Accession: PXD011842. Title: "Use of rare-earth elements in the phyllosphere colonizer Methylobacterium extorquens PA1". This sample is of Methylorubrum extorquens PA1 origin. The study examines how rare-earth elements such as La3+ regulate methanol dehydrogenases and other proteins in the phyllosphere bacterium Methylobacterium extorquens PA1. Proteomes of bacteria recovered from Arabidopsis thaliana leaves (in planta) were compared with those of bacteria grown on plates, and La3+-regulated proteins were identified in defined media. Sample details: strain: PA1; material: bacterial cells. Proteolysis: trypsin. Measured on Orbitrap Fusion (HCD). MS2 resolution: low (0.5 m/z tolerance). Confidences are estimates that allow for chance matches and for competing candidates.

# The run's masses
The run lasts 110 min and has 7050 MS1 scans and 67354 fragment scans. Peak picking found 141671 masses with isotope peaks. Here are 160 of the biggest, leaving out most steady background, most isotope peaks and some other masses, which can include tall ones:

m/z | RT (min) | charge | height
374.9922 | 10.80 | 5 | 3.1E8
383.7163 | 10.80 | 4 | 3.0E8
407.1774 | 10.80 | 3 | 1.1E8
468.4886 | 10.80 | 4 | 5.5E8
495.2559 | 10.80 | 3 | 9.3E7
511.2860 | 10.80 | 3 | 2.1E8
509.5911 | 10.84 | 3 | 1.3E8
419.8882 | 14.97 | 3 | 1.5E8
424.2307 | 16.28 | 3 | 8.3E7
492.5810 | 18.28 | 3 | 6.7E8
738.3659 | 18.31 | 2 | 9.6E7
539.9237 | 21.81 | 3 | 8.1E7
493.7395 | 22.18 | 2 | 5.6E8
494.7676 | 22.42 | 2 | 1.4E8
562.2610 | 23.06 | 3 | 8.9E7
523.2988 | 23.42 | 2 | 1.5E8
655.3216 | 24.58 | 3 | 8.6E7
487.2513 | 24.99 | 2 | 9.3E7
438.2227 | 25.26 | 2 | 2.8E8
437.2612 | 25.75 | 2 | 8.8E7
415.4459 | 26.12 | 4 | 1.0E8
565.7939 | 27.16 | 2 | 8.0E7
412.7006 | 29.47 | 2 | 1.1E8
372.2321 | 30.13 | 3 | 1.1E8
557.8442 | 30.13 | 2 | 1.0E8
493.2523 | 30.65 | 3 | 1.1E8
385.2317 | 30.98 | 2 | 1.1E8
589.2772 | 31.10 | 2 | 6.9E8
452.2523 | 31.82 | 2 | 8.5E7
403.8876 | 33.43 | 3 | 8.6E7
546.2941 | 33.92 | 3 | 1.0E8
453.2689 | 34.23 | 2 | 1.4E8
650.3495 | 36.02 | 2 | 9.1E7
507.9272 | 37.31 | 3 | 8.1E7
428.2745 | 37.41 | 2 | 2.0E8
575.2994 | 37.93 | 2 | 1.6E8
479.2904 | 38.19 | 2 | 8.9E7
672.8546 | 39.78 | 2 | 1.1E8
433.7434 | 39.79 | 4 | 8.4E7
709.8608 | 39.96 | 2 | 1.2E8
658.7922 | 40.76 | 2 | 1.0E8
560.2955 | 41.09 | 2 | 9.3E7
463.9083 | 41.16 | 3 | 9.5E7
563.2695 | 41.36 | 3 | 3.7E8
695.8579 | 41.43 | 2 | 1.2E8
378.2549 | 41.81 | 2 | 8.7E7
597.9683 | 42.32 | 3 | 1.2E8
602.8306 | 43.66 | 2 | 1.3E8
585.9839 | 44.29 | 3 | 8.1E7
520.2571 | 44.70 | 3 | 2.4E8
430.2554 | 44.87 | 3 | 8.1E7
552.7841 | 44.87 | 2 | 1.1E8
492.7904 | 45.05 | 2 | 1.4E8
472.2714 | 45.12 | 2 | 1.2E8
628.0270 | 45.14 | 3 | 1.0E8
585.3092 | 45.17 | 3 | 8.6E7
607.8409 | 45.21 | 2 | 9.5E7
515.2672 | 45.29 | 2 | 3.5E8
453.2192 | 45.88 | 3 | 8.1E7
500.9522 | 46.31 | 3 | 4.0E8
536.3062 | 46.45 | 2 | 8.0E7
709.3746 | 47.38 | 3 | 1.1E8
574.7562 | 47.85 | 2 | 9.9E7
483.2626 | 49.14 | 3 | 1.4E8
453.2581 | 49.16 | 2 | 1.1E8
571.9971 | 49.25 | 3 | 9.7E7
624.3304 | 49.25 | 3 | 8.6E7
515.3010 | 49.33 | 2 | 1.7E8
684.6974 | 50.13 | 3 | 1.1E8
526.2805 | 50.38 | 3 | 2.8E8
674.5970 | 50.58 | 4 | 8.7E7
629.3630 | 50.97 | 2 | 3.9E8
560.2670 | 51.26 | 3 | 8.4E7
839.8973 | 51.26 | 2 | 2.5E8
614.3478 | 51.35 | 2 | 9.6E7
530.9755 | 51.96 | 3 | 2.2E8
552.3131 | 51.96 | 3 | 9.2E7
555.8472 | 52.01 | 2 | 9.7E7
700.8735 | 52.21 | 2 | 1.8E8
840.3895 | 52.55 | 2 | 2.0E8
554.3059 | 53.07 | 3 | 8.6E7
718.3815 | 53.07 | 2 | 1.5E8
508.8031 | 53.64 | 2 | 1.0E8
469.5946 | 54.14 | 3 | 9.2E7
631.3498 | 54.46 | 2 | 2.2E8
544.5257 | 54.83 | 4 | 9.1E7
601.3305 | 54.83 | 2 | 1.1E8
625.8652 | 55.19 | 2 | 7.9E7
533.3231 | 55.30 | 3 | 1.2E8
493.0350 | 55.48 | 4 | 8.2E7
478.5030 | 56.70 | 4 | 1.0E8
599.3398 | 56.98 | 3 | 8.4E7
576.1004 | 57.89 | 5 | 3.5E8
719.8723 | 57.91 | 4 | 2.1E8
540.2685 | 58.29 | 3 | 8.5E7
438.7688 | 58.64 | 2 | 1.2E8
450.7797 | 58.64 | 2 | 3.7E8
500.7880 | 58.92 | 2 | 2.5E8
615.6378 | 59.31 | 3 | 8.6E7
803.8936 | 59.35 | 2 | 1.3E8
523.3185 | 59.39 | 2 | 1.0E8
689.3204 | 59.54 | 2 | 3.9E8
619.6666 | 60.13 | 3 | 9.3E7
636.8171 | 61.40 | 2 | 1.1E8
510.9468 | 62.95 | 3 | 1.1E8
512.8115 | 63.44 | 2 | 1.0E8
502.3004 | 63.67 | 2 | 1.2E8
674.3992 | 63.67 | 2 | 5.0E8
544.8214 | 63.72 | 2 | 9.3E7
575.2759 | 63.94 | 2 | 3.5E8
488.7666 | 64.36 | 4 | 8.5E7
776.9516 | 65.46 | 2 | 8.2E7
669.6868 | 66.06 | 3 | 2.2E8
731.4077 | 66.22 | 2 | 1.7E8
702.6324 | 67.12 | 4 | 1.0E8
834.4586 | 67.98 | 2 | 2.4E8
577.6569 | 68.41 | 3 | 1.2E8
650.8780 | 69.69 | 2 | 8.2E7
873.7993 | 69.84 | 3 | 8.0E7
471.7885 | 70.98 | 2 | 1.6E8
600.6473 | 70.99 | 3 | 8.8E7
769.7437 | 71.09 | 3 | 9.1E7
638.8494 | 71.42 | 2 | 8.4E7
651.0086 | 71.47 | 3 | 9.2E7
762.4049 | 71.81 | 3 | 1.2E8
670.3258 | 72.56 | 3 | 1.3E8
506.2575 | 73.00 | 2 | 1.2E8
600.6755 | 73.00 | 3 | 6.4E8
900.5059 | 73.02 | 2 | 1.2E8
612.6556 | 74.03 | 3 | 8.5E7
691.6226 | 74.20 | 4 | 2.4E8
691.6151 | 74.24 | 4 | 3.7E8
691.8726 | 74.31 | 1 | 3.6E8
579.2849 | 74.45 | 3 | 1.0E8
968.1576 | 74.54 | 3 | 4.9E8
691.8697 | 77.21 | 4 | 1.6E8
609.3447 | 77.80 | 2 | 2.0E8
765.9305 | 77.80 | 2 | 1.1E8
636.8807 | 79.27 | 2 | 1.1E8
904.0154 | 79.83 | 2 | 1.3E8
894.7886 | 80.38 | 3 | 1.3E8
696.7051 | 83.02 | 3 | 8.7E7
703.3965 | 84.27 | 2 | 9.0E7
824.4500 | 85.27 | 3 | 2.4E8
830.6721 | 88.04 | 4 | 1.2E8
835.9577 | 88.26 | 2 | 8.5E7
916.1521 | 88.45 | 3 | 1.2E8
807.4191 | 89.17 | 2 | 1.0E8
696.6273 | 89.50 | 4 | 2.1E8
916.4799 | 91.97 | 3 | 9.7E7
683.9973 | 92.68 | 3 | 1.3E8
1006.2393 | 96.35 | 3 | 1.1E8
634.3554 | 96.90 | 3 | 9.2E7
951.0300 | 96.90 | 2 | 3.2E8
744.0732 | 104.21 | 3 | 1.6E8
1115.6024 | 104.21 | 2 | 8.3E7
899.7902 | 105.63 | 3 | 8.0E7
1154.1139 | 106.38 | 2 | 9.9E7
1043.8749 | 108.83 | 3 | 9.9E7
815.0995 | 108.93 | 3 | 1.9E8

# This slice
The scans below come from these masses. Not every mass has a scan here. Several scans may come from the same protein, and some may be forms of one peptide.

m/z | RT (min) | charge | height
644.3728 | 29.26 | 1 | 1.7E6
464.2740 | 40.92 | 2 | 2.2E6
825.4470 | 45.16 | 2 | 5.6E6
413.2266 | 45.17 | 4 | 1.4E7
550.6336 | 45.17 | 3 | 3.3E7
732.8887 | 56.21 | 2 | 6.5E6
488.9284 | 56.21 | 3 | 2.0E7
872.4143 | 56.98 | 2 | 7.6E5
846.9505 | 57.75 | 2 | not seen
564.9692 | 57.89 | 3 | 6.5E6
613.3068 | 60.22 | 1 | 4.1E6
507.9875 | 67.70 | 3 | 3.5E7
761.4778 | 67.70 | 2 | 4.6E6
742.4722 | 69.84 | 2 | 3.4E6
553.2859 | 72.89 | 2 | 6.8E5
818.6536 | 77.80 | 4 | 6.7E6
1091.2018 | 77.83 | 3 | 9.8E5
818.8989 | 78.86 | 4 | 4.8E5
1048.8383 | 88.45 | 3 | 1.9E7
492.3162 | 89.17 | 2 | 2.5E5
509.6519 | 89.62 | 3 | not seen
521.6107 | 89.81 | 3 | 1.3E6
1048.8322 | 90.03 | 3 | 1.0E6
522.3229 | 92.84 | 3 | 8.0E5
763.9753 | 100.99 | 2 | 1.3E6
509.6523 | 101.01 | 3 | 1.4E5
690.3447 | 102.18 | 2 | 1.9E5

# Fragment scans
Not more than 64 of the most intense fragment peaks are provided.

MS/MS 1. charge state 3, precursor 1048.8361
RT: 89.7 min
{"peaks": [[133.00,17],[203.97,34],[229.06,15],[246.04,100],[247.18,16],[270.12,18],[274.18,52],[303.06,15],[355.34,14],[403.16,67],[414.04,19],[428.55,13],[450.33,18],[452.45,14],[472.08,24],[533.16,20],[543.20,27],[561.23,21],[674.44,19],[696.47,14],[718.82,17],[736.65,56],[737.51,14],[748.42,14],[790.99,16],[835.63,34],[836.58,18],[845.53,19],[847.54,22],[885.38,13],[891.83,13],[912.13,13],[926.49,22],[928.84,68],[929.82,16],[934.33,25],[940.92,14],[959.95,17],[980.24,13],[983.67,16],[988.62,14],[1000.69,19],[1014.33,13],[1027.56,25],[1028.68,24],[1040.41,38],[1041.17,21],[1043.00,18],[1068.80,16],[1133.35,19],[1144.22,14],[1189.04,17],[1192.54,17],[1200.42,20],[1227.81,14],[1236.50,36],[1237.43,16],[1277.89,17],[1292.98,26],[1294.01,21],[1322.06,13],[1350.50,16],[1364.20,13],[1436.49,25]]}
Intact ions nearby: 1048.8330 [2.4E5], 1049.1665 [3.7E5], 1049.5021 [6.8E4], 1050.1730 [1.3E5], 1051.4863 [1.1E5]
Best match: C[Carbamidomethyl]LESAIANAENNHDLDVDDLVVSQAFVGK with an M+1 precursor
ID confidence: less likely
Next best: C[Carbamidomethyl]LESAIAN[Deamidated]AENNHDLDVDDLVVSQAFVGK [less likely]; C[Carbamidomethyl]LESAIANAENN[Deamidated]HDLDVDDLVVSQAFVGK [less likely]; C[Carbamidomethyl]LESAIANAEN[Deamidated]NHDLDVDDLVVSQAFVGK [less likely]
Protein: Large ribosomal subunit protein uL22 (rplV, A9W4Q6, Methylorubrum extorquens)
Marked peaks (top candidate): 133.00 (a1) | 203.97 (y2) | 246.04 (a2) | 274.18 (b2) | 303.06 (y3) | 403.16 (b3) | 450.33 (y4) | 543.20 (b5-H2O) | 561.23 (b5) | 674.44 (b6) | 736.65 (y7) | 737.51 (y7+i) | 835.63 (y8) | 836.58 (y8+i) | 928.84 (y17^2) | 934.33 (b17^2 or y9) | 1040.41 (b19-H2O^2 or b19-NH3^2) | 1200.42 (y22^2) | 1277.89 (y12)

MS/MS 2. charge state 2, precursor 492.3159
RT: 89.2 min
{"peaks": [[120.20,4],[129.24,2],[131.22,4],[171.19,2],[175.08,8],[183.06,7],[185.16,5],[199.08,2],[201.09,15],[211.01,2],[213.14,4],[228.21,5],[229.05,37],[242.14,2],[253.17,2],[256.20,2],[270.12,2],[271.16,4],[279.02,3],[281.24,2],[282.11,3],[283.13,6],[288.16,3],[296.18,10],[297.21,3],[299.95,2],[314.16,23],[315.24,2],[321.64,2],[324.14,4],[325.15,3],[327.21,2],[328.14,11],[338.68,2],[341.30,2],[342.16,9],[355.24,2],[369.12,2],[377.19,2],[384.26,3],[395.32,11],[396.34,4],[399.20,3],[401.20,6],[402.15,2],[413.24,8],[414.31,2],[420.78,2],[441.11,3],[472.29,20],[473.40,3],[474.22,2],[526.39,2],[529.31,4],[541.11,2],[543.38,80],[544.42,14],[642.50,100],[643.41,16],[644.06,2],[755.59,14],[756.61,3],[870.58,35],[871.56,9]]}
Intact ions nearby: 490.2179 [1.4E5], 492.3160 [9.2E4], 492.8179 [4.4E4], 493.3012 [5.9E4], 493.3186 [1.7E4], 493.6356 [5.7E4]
Best match: LN[Deamidated]LVAALIR
ID confidence: almost certain
Protein: Large ribosomal subunit protein uL22 (rplV, A9W4Q6, Methylorubrum extorquens)
Marked peaks: 175.08 (y1) | 201.09 (a2) | 229.05 (b2) | 270.12 (y2-H2O) | 271.16 (y2-NH3) | 288.16 (y2) | 314.16 (a3) | 324.14 (b3-H2O) | 342.16 (b3) | 384.26 (y3-NH3) | 401.20 (y3) | 402.15 (y3+i) | 413.24 (a4) | 441.11 (b4) | 472.29 (y4) | 473.40 (y4+i) | 526.39 (y5-NH3) | 543.38 (y5) | 544.42 (y5+i) | 642.50 (y6) | 643.41 (y6+i) | 755.59 (y7) | 756.61 (y7+i) | 870.58 (y8) | 871.56 (y8+i)

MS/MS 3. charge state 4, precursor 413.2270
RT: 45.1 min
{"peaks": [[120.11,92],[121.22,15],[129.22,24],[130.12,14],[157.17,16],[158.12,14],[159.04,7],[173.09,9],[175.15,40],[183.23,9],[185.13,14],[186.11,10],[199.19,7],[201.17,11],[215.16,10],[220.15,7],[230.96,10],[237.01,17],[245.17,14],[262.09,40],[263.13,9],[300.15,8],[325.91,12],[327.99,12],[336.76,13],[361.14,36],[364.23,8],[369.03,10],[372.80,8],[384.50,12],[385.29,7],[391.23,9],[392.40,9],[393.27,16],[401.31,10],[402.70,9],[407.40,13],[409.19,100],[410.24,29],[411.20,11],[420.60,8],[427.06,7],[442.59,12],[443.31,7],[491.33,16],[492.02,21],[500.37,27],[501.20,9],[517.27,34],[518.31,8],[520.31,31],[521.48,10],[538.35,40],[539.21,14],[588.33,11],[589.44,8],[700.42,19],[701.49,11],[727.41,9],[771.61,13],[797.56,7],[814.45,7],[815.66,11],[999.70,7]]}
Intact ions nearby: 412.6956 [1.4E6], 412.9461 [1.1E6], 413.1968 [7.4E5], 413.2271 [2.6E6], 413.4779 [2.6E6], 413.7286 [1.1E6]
Best match: GKKVDTALADLEFSR
ID confidence: almost certain
Protein: Large ribosomal subunit protein uL22 (rplV, A9W4Q6, Methylorubrum extorquens)
Marked peaks: 120.11 (immonium F) | 157.17 (y1-H2O) | 175.15 (y1) | 245.17 (y2-NH3) | 262.09 (y2) | 391.23 (y3-H2O) | 407.40 (b8^2) | 409.19 (y3) | 410.24 (y3+i) | 491.33 (b10-H2O^2) | 500.37 (b10^2 or a5) | 520.31 (y4-H2O) | 521.48 (y4-H2O+i) | 538.35 (y4) | 539.21 (y4+i) | 700.42 (b7) | 701.49 (b7+i) | 999.70 (b10)

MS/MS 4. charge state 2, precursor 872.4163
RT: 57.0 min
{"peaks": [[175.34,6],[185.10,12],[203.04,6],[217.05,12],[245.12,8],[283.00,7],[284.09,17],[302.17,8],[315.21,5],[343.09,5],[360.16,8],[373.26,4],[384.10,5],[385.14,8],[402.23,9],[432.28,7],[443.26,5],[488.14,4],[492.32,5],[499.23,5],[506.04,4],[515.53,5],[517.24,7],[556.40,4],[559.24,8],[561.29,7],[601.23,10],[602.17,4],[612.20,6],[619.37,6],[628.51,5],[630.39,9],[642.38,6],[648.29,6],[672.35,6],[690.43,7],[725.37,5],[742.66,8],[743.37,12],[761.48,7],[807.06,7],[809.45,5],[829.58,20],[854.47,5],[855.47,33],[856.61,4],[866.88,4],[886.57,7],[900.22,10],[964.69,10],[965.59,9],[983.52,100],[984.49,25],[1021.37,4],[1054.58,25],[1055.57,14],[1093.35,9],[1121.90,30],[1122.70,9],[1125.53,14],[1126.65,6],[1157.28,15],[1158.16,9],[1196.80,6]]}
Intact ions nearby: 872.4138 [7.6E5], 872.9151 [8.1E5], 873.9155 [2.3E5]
Best match: MLDTSAAAPPLDEAADR
ID confidence: almost certain
Protein: Alpha-ketoglutarate permease (KEC54_26795, A0AAX3WE63, Methylorubrum extorquens)
Marked peaks: 217.05 (a2) | 245.12 (b2) | 360.16 (b3) | 432.28 (y4) | 443.26 (b4-H2O) | 492.32 (y9^2) | 561.29 (y5) | 601.23 (b6-H2O) | 602.17 (b6-H2O+i) | 619.37 (b6) | 642.38 (y13^2) | 672.35 (b7-H2O) | 690.43 (b7) | 743.37 (b8-H2O) | 761.48 (b8) | 807.06 (y16^2) | 886.57 (y8) | 983.52 (y9) | 984.49 (y9+i) | 1054.58 (y10) | 1055.57 (y10+i) | 1125.53 (y11) | 1126.65 (y11+i) | 1196.80 (y12)

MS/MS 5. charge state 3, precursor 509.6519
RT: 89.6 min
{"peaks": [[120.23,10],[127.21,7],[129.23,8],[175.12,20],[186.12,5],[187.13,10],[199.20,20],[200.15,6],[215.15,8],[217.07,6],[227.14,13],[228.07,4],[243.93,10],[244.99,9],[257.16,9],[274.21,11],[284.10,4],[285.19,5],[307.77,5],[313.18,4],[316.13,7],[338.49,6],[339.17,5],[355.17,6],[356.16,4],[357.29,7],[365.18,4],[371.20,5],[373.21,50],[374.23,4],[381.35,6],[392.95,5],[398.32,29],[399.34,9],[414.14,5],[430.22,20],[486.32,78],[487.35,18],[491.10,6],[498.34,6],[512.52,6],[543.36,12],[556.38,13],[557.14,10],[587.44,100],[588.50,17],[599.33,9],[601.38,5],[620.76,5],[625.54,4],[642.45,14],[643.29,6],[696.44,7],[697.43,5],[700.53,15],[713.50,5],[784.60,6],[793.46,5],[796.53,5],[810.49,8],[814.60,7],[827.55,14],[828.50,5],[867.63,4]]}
Best match: unidentified

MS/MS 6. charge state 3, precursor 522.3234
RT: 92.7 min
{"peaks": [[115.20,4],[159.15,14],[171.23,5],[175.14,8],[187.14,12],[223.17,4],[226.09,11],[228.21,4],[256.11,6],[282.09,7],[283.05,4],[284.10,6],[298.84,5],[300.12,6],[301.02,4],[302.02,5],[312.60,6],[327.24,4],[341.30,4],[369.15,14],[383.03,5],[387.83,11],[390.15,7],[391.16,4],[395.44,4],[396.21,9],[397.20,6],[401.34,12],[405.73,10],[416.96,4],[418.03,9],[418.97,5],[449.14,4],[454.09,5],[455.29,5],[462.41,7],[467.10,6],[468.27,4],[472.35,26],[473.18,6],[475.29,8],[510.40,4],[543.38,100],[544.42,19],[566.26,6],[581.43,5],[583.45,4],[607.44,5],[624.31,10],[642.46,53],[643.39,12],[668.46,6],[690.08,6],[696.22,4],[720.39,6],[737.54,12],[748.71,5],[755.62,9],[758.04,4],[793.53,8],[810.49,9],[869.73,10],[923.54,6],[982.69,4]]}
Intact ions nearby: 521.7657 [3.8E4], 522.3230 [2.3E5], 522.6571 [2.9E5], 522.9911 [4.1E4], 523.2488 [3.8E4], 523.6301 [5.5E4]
Relative to scan 2, this peptide measures about 581.33 Da heavier. Recurring here: scan 2's y1, y3, y4, y5, y6 and y7. Moved by the same mass: scan 2's b2 to 810.49 (b7 here), b3 to 923.54 (b8 here), y2 to 869.73 (y8 here).
Best match: [Carbamyl]-VSPQKLNLVAALIR
ID confidence: more likely than not
Next best: VSPQK[Carbamyl]LNLVAALIR [less likely]
Protein: Large ribosomal subunit protein uL22 (rplV, A9W4Q6, Methylorubrum extorquens), if the peptide is right
Marked peaks (top candidate): 115.20 (a1) | 175.14 (y1) | 327.24 (b3) | 401.34 (y3) | 405.73 (b7^2) | 462.41 (b8^2) | 472.35 (y4) | 473.18 (y4+i) | 543.38 (y5) | 544.42 (y5+i) | 642.46 (y6) | 643.39 (y6+i) | 755.62 (y7) | 810.49 (b7) | 869.73 (y8) | 923.54 (b8) | 982.69 (y9)

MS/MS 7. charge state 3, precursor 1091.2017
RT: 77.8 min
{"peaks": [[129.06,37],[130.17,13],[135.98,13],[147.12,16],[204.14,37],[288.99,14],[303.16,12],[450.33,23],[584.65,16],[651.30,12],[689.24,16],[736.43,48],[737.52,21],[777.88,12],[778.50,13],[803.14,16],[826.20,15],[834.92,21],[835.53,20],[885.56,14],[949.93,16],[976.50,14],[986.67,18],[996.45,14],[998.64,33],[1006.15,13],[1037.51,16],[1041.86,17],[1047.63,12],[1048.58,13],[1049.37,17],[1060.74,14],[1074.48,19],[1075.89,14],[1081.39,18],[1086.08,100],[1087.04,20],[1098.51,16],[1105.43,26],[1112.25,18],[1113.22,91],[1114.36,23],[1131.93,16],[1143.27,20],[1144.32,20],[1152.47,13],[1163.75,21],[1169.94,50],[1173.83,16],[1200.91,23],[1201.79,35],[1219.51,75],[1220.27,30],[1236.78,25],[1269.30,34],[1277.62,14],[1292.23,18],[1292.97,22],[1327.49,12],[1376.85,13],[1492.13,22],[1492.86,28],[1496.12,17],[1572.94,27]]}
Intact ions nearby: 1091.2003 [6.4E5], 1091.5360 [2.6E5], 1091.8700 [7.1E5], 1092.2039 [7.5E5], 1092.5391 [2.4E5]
Best match: KC[Carbamidomethyl]LESAIANAENNHDLDVDDLVVSQAFVGK
ID confidence: almost certain
Protein: Large ribosomal subunit protein uL22 (rplV, A9W4Q6, Methylorubrum extorquens)
Marked peaks: 129.06 (y1-H2O) | 147.12 (y1) | 204.14 (y2) | 288.99 (b2) | 303.16 (y3) | 450.33 (y4) | 651.30 (b12^2) | 689.24 (b6 or y13^2) | 736.43 (y7) | 737.52 (y7+i) | 803.14 (y15^2) | 835.53 (y8) | 885.56 (y25^3) | 1047.63 (y10) | 1113.22 (b20^2) | 1143.27 (y21^2) | 1169.94 (b21^2) | 1219.51 (b22^2) | 1277.62 (y12) | 1292.23 (y24^2) | 1327.49 (y25^2) | 1376.85 (y13)

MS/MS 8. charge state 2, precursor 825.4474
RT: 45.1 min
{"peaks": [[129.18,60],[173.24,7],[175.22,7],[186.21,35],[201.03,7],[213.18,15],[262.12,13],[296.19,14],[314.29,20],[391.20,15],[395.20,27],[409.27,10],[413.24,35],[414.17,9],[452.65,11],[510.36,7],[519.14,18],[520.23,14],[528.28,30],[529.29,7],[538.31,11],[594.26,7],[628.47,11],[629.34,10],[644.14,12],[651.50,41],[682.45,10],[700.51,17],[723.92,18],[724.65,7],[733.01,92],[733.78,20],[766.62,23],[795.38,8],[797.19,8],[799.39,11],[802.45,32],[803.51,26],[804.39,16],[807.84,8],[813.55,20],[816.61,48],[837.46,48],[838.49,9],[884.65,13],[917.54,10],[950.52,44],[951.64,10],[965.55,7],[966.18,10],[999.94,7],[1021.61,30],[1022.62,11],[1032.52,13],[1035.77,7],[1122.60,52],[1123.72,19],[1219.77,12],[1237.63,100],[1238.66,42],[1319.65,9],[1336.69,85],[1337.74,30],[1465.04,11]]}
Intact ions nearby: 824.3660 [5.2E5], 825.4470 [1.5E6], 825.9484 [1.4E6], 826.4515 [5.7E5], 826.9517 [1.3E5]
The same neutral mass as scan 3, in a different charge state and at about the same time. Shared peaks include scan 3's b7, y1, y2, y3 and y4.
Best match: GKKVDTALADLEFSR
ID confidence: almost certain
Protein: Large ribosomal subunit protein uL22 (rplV, A9W4Q6, Methylorubrum extorquens)
Marked peaks: 175.22 (y1) | 186.21 (b2) | 262.12 (y2) | 296.19 (b3-H2O) | 314.29 (b3) | 391.20 (y3-H2O) | 395.20 (b4-H2O) | 409.27 (y3) | 413.24 (b4) | 414.17 (b4+i) | 510.36 (b5-H2O) | 528.28 (b5) | 529.29 (b5+i) | 538.31 (y4) | 651.50 (y5) | 682.45 (b7-H2O) | 700.51 (b7) | 723.92 (y13-H2O^2) | 733.01 (y13^2) | 797.19 (y14^2) | 813.55 (b8) | 816.61 (precursor-H2O^2) | 837.46 (y7) | 838.49 (y7+i) | 884.65 (b9) | 950.52 (y8) | 951.64 (y8+i) | 1021.61 (y9) | 1022.62 (y9+i) | 1122.60 (y10) | 1123.72 (y10+i) | 1237.63 (y11) | 1238.66 (y11+i) | 1319.65 (y12-NH3) | 1336.69 (y12) | 1337.74 (y12+i)

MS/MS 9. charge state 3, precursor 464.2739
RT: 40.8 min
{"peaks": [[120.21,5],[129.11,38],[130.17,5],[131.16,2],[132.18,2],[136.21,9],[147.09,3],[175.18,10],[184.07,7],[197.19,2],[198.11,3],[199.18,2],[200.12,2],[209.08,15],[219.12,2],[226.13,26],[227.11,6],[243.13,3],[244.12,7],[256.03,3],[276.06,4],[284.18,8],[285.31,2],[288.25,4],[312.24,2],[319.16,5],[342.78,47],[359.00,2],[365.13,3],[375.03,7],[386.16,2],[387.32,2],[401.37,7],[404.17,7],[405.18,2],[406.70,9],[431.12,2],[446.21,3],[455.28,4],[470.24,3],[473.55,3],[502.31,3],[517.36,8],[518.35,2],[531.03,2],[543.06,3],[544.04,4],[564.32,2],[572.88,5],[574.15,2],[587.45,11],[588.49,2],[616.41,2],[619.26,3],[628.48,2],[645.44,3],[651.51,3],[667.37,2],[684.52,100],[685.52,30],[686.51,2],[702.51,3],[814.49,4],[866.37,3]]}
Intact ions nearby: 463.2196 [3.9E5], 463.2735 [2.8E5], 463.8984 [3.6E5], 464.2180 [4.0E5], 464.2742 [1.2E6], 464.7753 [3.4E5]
Best match: unidentified

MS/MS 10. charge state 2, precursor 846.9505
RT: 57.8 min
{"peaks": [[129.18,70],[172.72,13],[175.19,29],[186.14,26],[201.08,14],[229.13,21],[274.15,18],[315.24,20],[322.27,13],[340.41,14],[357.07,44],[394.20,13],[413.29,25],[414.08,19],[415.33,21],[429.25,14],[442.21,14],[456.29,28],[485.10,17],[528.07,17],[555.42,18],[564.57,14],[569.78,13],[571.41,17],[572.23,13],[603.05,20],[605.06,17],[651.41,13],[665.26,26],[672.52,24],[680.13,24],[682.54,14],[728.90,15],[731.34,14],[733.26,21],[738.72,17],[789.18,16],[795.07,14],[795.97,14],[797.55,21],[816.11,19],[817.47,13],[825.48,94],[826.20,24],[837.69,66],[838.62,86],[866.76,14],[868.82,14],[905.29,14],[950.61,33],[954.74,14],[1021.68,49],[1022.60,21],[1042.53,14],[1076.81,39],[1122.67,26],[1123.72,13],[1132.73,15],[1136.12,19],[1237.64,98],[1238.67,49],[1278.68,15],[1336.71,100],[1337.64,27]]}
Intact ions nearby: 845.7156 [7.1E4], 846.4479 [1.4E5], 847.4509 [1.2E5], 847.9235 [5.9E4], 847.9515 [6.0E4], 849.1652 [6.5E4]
Compared with scan 8, this peptide measures about 43.01 Da heavier. Shared peaks include scan 8's y1, y5, y8, y9, y10, y11, y12 and y13^2. Shifted by that mass: that scan's b2 to 229.13, b3 to 357.07, b4 to 456.29, b5 to 571.41.
Best match: [Carbamyl]-GKKVDTALADLEFSR
ID confidence: more likely than not
Protein: Large ribosomal subunit protein uL22 (rplV, A9W4Q6, Methylorubrum extorquens), if the peptide is right
Marked peaks: 175.19 (y1) | 201.08 (a2) | 229.13 (b2) | 340.41 (b3-NH3) | 357.07 (b3) | 456.29 (b4) | 571.41 (b5) | 651.41 (y5) | 672.52 (b6) | 733.26 (y13^2) | 950.61 (y8) | 1021.68 (y9) | 1022.60 (y9+i) | 1042.53 (b10) | 1122.67 (y10) | 1123.72 (y10+i) | 1237.64 (y11) | 1238.67 (y11+i) | 1336.71 (y12) | 1337.64 (y12+i)

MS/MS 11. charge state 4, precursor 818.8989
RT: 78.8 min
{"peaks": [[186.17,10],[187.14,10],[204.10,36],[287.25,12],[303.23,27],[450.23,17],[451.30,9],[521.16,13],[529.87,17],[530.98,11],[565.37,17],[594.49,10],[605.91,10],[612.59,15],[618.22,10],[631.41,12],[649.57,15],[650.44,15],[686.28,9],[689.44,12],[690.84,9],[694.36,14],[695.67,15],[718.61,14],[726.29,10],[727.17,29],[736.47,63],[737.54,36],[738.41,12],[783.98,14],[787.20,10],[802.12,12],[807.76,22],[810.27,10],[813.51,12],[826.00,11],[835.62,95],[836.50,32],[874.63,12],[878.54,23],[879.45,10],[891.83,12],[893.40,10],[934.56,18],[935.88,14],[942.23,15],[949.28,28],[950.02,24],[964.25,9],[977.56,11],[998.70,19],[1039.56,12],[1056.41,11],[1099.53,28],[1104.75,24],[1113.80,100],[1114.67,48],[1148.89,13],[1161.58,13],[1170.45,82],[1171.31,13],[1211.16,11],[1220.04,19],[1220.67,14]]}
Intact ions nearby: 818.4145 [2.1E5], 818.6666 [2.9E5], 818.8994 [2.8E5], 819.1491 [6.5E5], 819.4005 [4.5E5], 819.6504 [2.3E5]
Best match: KC[Carbamidomethyl]LESAIANAENN[Deamidated]HDLDVDDLVVSQAFVGK
ID confidence: about even
Next best: KC[Carbamidomethyl]LESAIANAEN[Deamidated]NHDLDVDDLVVSQAFVGK [about even]; KC[Carbamidomethyl]LESAIAN[Deamidated]AENNHDLDVDDLVVSQAFVGK [less likely]
Protein: Large ribosomal subunit protein uL22 (rplV, A9W4Q6, Methylorubrum extorquens)
Marked peaks (top candidate): 186.17 (y2-H2O) | 204.10 (y2) | 303.23 (y3) | 450.23 (y4) | 521.16 (y5) | 529.87 (b10^2) | 594.49 (b11^2) | 618.22 (b5) | 631.41 (y6-H2O) | 649.57 (y6) | 689.44 (b6) | 736.47 (y7) | 737.54 (y7+i) | 826.00 (b15-H2O^2) | 835.62 (y8) | 836.50 (y8+i) | 891.83 (b16^2) | 934.56 (y9) | 949.28 (b17^2) | 998.70 (b18^2) | 1056.41 (b19^2) | 1113.80 (b20^2) | 1170.45 (b21^2) | 1220.04 (b22^2)

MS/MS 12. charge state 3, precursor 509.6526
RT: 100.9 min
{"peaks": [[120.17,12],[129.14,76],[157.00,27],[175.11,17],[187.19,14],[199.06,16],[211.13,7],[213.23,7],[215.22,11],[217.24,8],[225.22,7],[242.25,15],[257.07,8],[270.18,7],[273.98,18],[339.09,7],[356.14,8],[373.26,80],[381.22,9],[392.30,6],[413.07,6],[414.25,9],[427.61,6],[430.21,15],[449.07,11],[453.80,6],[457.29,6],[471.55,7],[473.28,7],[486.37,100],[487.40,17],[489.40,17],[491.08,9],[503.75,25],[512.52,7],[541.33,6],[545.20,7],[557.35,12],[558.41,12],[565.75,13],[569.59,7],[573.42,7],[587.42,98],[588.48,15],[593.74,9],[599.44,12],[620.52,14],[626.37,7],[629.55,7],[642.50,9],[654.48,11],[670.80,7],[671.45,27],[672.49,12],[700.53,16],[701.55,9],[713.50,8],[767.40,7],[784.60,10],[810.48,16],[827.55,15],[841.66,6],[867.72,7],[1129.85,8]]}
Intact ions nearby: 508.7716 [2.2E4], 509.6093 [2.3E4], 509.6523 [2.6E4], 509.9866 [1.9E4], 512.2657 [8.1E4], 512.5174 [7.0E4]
Best match: [Carbamyl]-ILKPFANLTIVVR
ID confidence: highly likely
Protein: Large ribosomal subunit protein uL22 (rplV, A9W4Q6, Methylorubrum extorquens)
Marked peaks: 120.17 (immonium F) | 129.14 (a1) | 175.11 (y1) | 187.19 (y3^2) | 242.25 (a2) | 270.18 (b2) | 373.26 (y3) | 381.22 (b3-NH3) | 414.25 (b7^2) | 486.37 (y4) | 487.40 (y4+i) | 503.75 (precursor-H2O^3) | 512.52 (b9-H2O^2) | 565.75 (y10^2) | 587.42 (y5) | 588.48 (y5+i) | 620.52 (y11-H2O^2) | 629.55 (y11^2) | 642.50 (b5) | 700.53 (y6) | 701.55 (y6+i) | 713.50 (b6) | 810.48 (b7-NH3) | 827.55 (b7)

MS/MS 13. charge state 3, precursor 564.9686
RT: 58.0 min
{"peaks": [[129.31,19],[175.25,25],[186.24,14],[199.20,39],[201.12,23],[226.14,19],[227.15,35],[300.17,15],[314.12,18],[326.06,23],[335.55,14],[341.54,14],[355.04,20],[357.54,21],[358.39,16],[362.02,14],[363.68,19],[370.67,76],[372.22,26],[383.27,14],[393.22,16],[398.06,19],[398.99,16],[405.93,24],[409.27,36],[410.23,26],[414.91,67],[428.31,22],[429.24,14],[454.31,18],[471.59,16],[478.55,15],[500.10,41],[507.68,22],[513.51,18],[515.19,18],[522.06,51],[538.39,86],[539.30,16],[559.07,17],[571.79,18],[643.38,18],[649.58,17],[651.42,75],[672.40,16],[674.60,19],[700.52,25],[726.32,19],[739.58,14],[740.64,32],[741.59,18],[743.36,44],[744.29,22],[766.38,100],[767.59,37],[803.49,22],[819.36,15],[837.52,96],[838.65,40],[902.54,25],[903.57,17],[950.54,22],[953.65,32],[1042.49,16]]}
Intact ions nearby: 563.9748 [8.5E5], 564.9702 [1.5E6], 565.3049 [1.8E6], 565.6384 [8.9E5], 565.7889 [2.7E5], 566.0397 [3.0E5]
Best match: [Carbamyl]-GKKVDTALADLEFSR
ID confidence: about even
Next best: GKK[Carbamyl]VDTALADLEFSR [less likely]
Protein: Large ribosomal subunit protein uL22 (rplV, A9W4Q6, Methylorubrum extorquens), if the peptide is right
Marked peaks (top candidate): 175.25 (y1) | 201.12 (a2) | 372.22 (b7^2) | 409.27 (y3) | 522.06 (b10^2) | 538.39 (y4) | 539.30 (y4+i) | 559.07 (precursor-H2O^3) | 651.42 (y5) | 672.40 (b6) | 743.36 (b7) | 744.29 (b7+i) | 766.38 (y6) | 837.52 (y7) | 838.65 (y7+i) | 950.54 (y8) | 1042.49 (b10)

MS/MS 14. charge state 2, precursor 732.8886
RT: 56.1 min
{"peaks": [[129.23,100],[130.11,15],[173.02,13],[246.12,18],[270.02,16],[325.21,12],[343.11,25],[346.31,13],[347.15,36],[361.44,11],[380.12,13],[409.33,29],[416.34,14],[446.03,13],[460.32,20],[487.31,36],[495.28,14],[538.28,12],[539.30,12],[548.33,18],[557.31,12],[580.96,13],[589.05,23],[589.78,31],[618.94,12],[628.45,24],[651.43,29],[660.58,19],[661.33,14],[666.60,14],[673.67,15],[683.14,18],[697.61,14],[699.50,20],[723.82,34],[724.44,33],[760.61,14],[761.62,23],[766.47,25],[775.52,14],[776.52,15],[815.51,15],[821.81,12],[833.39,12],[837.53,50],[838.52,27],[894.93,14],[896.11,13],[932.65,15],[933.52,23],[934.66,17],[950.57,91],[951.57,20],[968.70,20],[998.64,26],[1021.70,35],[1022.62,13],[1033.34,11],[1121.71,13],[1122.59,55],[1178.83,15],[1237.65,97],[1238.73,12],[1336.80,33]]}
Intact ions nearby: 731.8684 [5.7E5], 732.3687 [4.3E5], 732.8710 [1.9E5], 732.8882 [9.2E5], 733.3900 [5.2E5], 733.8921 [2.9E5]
Relative to scan 8, the neutral mass is about 185.12 Da lighter. The peaks in common include that scan's y4, y5, y7, y8, y9, y10, y11 and y12. Moved by the same mass: scan 8's b8 to 628.45 (b6 here), b9 to 699.50 (b7 here).
Best match: KVDTALADLEFSR
ID confidence: almost certain
Protein: Large ribosomal subunit protein uL22 (rplV, A9W4Q6, Methylorubrum extorquens)
Marked peaks: 325.21 (b3-H2O) | 409.33 (y3) | 416.34 (a4) | 487.31 (a5) | 538.28 (y4) | 628.45 (b6) | 651.43 (y5) | 699.50 (b7) | 723.82 (precursor-H2O^2) | 766.47 (y6) | 837.53 (y7) | 838.52 (y7+i) | 933.52 (y8-NH3) | 934.66 (y8-NH3+i) | 950.57 (y8) | 951.57 (y8+i) | 1021.70 (y9) | 1022.62 (y9+i) | 1122.59 (y10) | 1237.65 (y11) | 1238.73 (y11+i) | 1336.80 (y12)

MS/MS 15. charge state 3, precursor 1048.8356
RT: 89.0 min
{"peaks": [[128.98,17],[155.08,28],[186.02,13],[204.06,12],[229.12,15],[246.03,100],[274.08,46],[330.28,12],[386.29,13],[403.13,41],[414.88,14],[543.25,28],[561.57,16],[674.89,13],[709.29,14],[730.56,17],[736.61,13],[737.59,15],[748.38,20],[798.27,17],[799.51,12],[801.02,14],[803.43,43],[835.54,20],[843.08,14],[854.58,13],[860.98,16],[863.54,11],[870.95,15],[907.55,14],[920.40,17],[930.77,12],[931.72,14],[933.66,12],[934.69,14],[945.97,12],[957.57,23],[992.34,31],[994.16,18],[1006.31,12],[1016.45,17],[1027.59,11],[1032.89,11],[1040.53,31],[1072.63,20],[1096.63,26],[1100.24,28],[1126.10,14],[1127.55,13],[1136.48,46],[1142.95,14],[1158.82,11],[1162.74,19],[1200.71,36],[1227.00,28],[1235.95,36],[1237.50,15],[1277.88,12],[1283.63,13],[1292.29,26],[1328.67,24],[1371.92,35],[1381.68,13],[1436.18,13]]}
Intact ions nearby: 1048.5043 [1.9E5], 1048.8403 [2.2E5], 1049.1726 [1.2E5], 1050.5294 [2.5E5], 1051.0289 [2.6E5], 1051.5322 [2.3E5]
Relative to scan 7, the neutral mass is about 127.10 Da lighter. Recurring here: that scan's y2, y7, y8, y12, y15^2 and y21^2.
Best match: C[Carbamidomethyl]LESAIAN[Deamidated]AENNHDLDVDDLVVSQAFVGK
ID confidence: about even
Next best: C[Carbamidomethyl]LESAIANAENNHDLDVDDLVVSQAFVGK with an M+1 precursor [less likely]; C[Carbamidomethyl]LESAIANAEN[Deamidated]NHDLDVDDLVVSQAFVGK [less likely]; C[Carbamidomethyl]LESAIANAENN[Deamidated]HDLDVDDLVVSQAFVGK [less likely]
Protein: Large ribosomal subunit protein uL22 (rplV, A9W4Q6, Methylorubrum extorquens)
Marked peaks (top candidate): 204.06 (y2) | 246.03 (a2) | 274.08 (b2) | 403.13 (b3) | 543.25 (b5-H2O) | 736.61 (y7) | 801.02 (y22^3) | 803.43 (y15^2) | 835.54 (y8) | 934.69 (y9 or b17^2) | 992.34 (b18^2) | 1040.53 (b19-H2O^2) | 1142.95 (y21^2) | 1162.74 (y11) | 1200.71 (y22^2) | 1235.95 (y23^2) | 1277.88 (y12) | 1371.92 (y26^2) | 1436.18 (y27^2)

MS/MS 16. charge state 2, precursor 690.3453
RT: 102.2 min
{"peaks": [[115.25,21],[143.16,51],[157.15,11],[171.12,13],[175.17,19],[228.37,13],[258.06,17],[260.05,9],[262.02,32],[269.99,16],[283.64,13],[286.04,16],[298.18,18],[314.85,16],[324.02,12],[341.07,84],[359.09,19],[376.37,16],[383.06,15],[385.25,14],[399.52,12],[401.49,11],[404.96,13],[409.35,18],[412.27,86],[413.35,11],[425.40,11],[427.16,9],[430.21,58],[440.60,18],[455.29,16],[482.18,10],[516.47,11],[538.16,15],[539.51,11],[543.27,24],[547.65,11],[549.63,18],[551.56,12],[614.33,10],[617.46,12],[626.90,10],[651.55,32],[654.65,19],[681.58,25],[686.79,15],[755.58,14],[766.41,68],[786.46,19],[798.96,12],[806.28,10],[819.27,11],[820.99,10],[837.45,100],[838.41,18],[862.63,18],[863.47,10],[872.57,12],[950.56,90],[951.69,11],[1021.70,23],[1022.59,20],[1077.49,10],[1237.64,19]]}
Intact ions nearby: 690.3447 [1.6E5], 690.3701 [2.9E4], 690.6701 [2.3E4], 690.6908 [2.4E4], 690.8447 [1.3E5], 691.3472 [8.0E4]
Compared with scan 14, the neutral mass is about 85.09 Da lighter. The peaks in common include scan 14's y3, y4, y5, y6, y7, y8, y9 and y11. Shifted by that mass: scan 14's b6 to 543.27 (b5 here), b7 to 614.33 (b6 here).
Best match: [Carbamyl]-VDTALADLEFSR
ID confidence: highly likely
Protein: Large ribosomal subunit protein uL22 (rplV, A9W4Q6, Methylorubrum extorquens)
Marked peaks: 143.16 (b1) | 157.15 (y1-H2O) | 175.17 (y1) | 258.06 (b2) | 262.02 (y2) | 341.07 (b3-H2O) | 359.09 (b3) | 409.35 (y3) | 412.27 (b4-H2O) | 413.35 (b4-H2O+i) | 430.21 (b4) | 538.16 (y4) | 543.27 (b5) | 614.33 (b6) | 651.55 (y5) | 681.58 (precursor-H2O^2) | 766.41 (y6) | 837.45 (y7) | 838.41 (y7+i) | 950.56 (y8) | 951.69 (y8+i) | 1021.70 (y9) | 1237.64 (y11)

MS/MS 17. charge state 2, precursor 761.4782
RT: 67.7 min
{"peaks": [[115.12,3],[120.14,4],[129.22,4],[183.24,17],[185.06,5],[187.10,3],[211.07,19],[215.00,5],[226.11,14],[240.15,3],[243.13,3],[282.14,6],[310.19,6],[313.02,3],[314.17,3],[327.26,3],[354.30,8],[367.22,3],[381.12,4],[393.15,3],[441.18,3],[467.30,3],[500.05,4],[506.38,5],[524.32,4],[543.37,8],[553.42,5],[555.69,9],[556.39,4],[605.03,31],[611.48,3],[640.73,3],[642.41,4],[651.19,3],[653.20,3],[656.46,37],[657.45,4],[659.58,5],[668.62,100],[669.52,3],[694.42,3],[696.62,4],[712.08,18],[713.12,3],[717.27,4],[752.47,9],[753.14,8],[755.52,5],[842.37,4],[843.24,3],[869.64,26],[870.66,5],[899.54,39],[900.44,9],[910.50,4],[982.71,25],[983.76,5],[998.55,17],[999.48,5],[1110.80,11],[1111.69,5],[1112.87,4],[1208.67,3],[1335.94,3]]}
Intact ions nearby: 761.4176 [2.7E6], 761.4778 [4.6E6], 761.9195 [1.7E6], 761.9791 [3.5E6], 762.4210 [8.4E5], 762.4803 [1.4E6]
Compared with scan 2, this peptide measures about 538.32 Da heavier. Shared peaks include scan 2's y5, y6 and y7.
Best match: VSPQKLNLVAALIR
ID confidence: almost certain
Protein: Large ribosomal subunit protein uL22 (rplV, A9W4Q6, Methylorubrum extorquens)
Marked peaks: 187.10 (b2) | 543.37 (y5) | 555.69 (y10^2) | 642.41 (y6) | 668.62 (y12^2) | 712.08 (y13^2) | 752.47 (precursor-H2O^2) | 755.52 (y7) | 869.64 (y8) | 870.66 (y8+i) | 982.71 (y9) | 983.76 (y9+i) | 1110.80 (y10) | 1111.69 (y10+i) | 1335.94 (y12)

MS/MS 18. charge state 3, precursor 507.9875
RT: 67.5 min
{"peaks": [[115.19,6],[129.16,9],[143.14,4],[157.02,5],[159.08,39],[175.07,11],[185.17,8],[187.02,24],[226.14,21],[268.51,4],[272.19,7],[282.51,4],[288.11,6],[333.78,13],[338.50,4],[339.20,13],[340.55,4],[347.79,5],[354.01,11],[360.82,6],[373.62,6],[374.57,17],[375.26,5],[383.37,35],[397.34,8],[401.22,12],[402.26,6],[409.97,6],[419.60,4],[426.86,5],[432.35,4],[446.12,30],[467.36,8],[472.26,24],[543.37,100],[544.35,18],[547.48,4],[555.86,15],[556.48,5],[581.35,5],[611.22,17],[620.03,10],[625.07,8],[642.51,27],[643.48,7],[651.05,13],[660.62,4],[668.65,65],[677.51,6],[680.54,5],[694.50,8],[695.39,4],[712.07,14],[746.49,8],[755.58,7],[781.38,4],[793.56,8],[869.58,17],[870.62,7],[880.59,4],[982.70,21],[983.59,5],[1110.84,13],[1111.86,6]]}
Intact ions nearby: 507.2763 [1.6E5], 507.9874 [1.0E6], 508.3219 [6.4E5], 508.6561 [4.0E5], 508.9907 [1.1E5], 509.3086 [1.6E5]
Same neutral mass as scan 17, at another charge and at about the same time. Recurring here: that scan's y6, y7, y8, y9, y10, y10^2, y12^2 and y13^2.
Best match: VSPQKLNLVAALIR
ID confidence: almost certain
Protein: Large ribosomal subunit protein uL22 (rplV, A9W4Q6, Methylorubrum extorquens)
Marked peaks: 157.02 (y1-H2O) | 159.08 (a2) | 175.07 (y1) | 187.02 (b2) | 272.19 (y5^2) | 288.11 (y2) | 383.37 (y3-H2O) | 401.22 (y3) | 446.12 (y12^3) | 472.26 (y4) | 543.37 (y5) | 544.35 (y5+i) | 555.86 (y10^2) | 620.03 (y11^2) | 642.51 (y6) | 643.48 (y6+i) | 668.65 (y12^2) | 712.07 (y13^2) | 755.58 (y7) | 869.58 (y8) | 870.62 (y8+i) | 880.59 (b8) | 982.70 (y9) | 983.59 (y9+i) | 1110.84 (y10) | 1111.86 (y10+i)

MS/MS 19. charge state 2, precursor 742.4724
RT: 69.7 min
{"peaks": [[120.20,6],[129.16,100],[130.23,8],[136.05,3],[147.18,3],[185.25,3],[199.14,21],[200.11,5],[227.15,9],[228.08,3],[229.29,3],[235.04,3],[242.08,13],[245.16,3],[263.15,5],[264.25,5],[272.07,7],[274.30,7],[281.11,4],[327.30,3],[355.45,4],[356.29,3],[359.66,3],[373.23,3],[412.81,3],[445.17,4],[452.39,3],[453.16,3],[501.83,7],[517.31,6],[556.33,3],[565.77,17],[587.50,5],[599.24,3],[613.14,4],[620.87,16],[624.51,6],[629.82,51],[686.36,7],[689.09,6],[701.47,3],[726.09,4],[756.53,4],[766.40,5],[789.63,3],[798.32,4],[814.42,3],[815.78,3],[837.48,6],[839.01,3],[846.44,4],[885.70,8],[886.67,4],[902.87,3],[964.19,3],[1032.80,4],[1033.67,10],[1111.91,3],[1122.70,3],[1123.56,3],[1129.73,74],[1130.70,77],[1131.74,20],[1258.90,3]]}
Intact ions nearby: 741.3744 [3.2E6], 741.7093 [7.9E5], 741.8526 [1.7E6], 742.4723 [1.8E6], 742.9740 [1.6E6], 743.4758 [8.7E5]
Compared with scan 12, the neutral mass is about 43.01 Da lighter. The peaks in common include scan 12's y3, y5, y10^2 and y11^2. Moved by the same mass: that scan's b2 to 227.15.
Best match: ILKPFANLTIVVR
ID confidence: almost certain
Protein: Large ribosomal subunit protein uL22 (rplV, A9W4Q6, Methylorubrum extorquens)
Marked peaks: 120.20 (immonium F) | 199.14 (a2) | 227.15 (b2) | 274.30 (y2) | 327.30 (a3) | 373.23 (y3) | 452.39 (b4) | 565.77 (y10^2) | 587.50 (y5) | 620.87 (y11-H2O^2 or y11-NH3^2) | 629.82 (y11^2) | 756.53 (a7) | 766.40 (b7-H2O) | 885.70 (y8) | 886.67 (y8+i) | 1032.80 (y9) | 1129.73 (y10)

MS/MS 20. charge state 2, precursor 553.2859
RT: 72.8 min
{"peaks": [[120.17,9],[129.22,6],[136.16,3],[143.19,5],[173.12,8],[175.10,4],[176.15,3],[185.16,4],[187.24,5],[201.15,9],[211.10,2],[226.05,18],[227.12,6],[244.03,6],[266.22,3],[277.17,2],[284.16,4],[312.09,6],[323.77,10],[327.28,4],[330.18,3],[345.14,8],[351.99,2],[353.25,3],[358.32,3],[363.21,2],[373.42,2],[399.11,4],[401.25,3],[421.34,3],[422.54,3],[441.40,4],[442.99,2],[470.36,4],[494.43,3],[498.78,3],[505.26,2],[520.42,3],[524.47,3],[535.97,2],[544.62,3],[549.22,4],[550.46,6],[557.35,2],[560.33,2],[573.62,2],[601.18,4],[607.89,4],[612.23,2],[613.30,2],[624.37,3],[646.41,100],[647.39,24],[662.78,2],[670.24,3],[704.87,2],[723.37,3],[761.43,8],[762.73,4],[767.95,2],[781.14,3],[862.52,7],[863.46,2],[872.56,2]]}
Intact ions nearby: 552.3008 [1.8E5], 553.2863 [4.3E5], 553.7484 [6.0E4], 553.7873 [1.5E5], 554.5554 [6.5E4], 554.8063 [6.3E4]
Best match: unknown

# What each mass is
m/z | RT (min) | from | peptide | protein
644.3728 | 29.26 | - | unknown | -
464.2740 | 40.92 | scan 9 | unknown | -
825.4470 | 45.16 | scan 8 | GKKVDTALADLEFSR | rplV
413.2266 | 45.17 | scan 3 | GKKVDTALADLEFSR | rplV
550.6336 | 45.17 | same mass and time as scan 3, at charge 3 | GKKVDTALADLEFSR | rplV
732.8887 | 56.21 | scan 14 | KVDTALADLEFSR | rplV
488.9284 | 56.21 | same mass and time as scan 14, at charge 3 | KVDTALADLEFSR | rplV
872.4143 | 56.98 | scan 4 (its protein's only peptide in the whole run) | MLDTSAAAPPLDEAADR | Alpha-ketoglutarate permease (A0AAX3WE63) (rests on one peptide)
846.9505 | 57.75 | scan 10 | [Carbamyl]-GKKVDTALADLEFSR (uncertain) | rplV, if the peptide is right
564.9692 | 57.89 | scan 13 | [Carbamyl]-GKKVDTALADLEFSR (only a guess) | rplV, if the peptide is right
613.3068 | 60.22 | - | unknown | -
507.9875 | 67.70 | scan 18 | VSPQKLNLVAALIR | rplV
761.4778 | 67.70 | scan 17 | VSPQKLNLVAALIR | rplV
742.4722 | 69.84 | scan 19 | ILKPFANLTIVVR | rplV
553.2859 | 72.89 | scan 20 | unknown | -
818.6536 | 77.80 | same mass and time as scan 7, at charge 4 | KC[Carbamidomethyl]LESAIANAENNHDLDVDDLVVSQAFVGK | rplV
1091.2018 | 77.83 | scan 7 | KC[Carbamidomethyl]LESAIANAENNHDLDVDDLVVSQAFVGK | rplV
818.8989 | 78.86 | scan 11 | KC[Carbamidomethyl]LESAIANAENN[Deamidated]HDLDVDDLVVSQAFVGK (site uncertain) | rplV
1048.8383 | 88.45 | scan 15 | C[Carbamidomethyl]LESAIAN[Deamidated]AENNHDLDVDDLVVSQAFVGK (modification uncertain) | rplV
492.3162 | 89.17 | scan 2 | LN[Deamidated]LVAALIR | rplV
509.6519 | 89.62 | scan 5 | unknown | -
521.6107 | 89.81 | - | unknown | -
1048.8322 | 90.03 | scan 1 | C[Carbamidomethyl]LESAIANAENNHDLDVDDLVVSQAFVGK with an M+1 precursor (modification uncertain) | rplV
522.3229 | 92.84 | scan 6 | [Carbamyl]-VSPQKLNLVAALIR (uncertain) | rplV, if the peptide is right
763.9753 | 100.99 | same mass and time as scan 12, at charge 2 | [Carbamyl]-ILKPFANLTIVVR | rplV
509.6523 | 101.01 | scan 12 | [Carbamyl]-ILKPFANLTIVVR | rplV
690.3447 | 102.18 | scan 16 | [Carbamyl]-VDTALADLEFSR | rplV

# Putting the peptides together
- Scans 1, 2, 3, 7, 8, 11, 12, 14, 15, 16, 17, 18 and 19: 8 peptides of Large ribosomal subunit protein uL22 (rplV, A9W4Q6, Methylorubrum extorquens). These scans cover residues 24-52, 61-90 and 108-120 of its 127 residues. Scans 6, 10 and 13 may belong here too.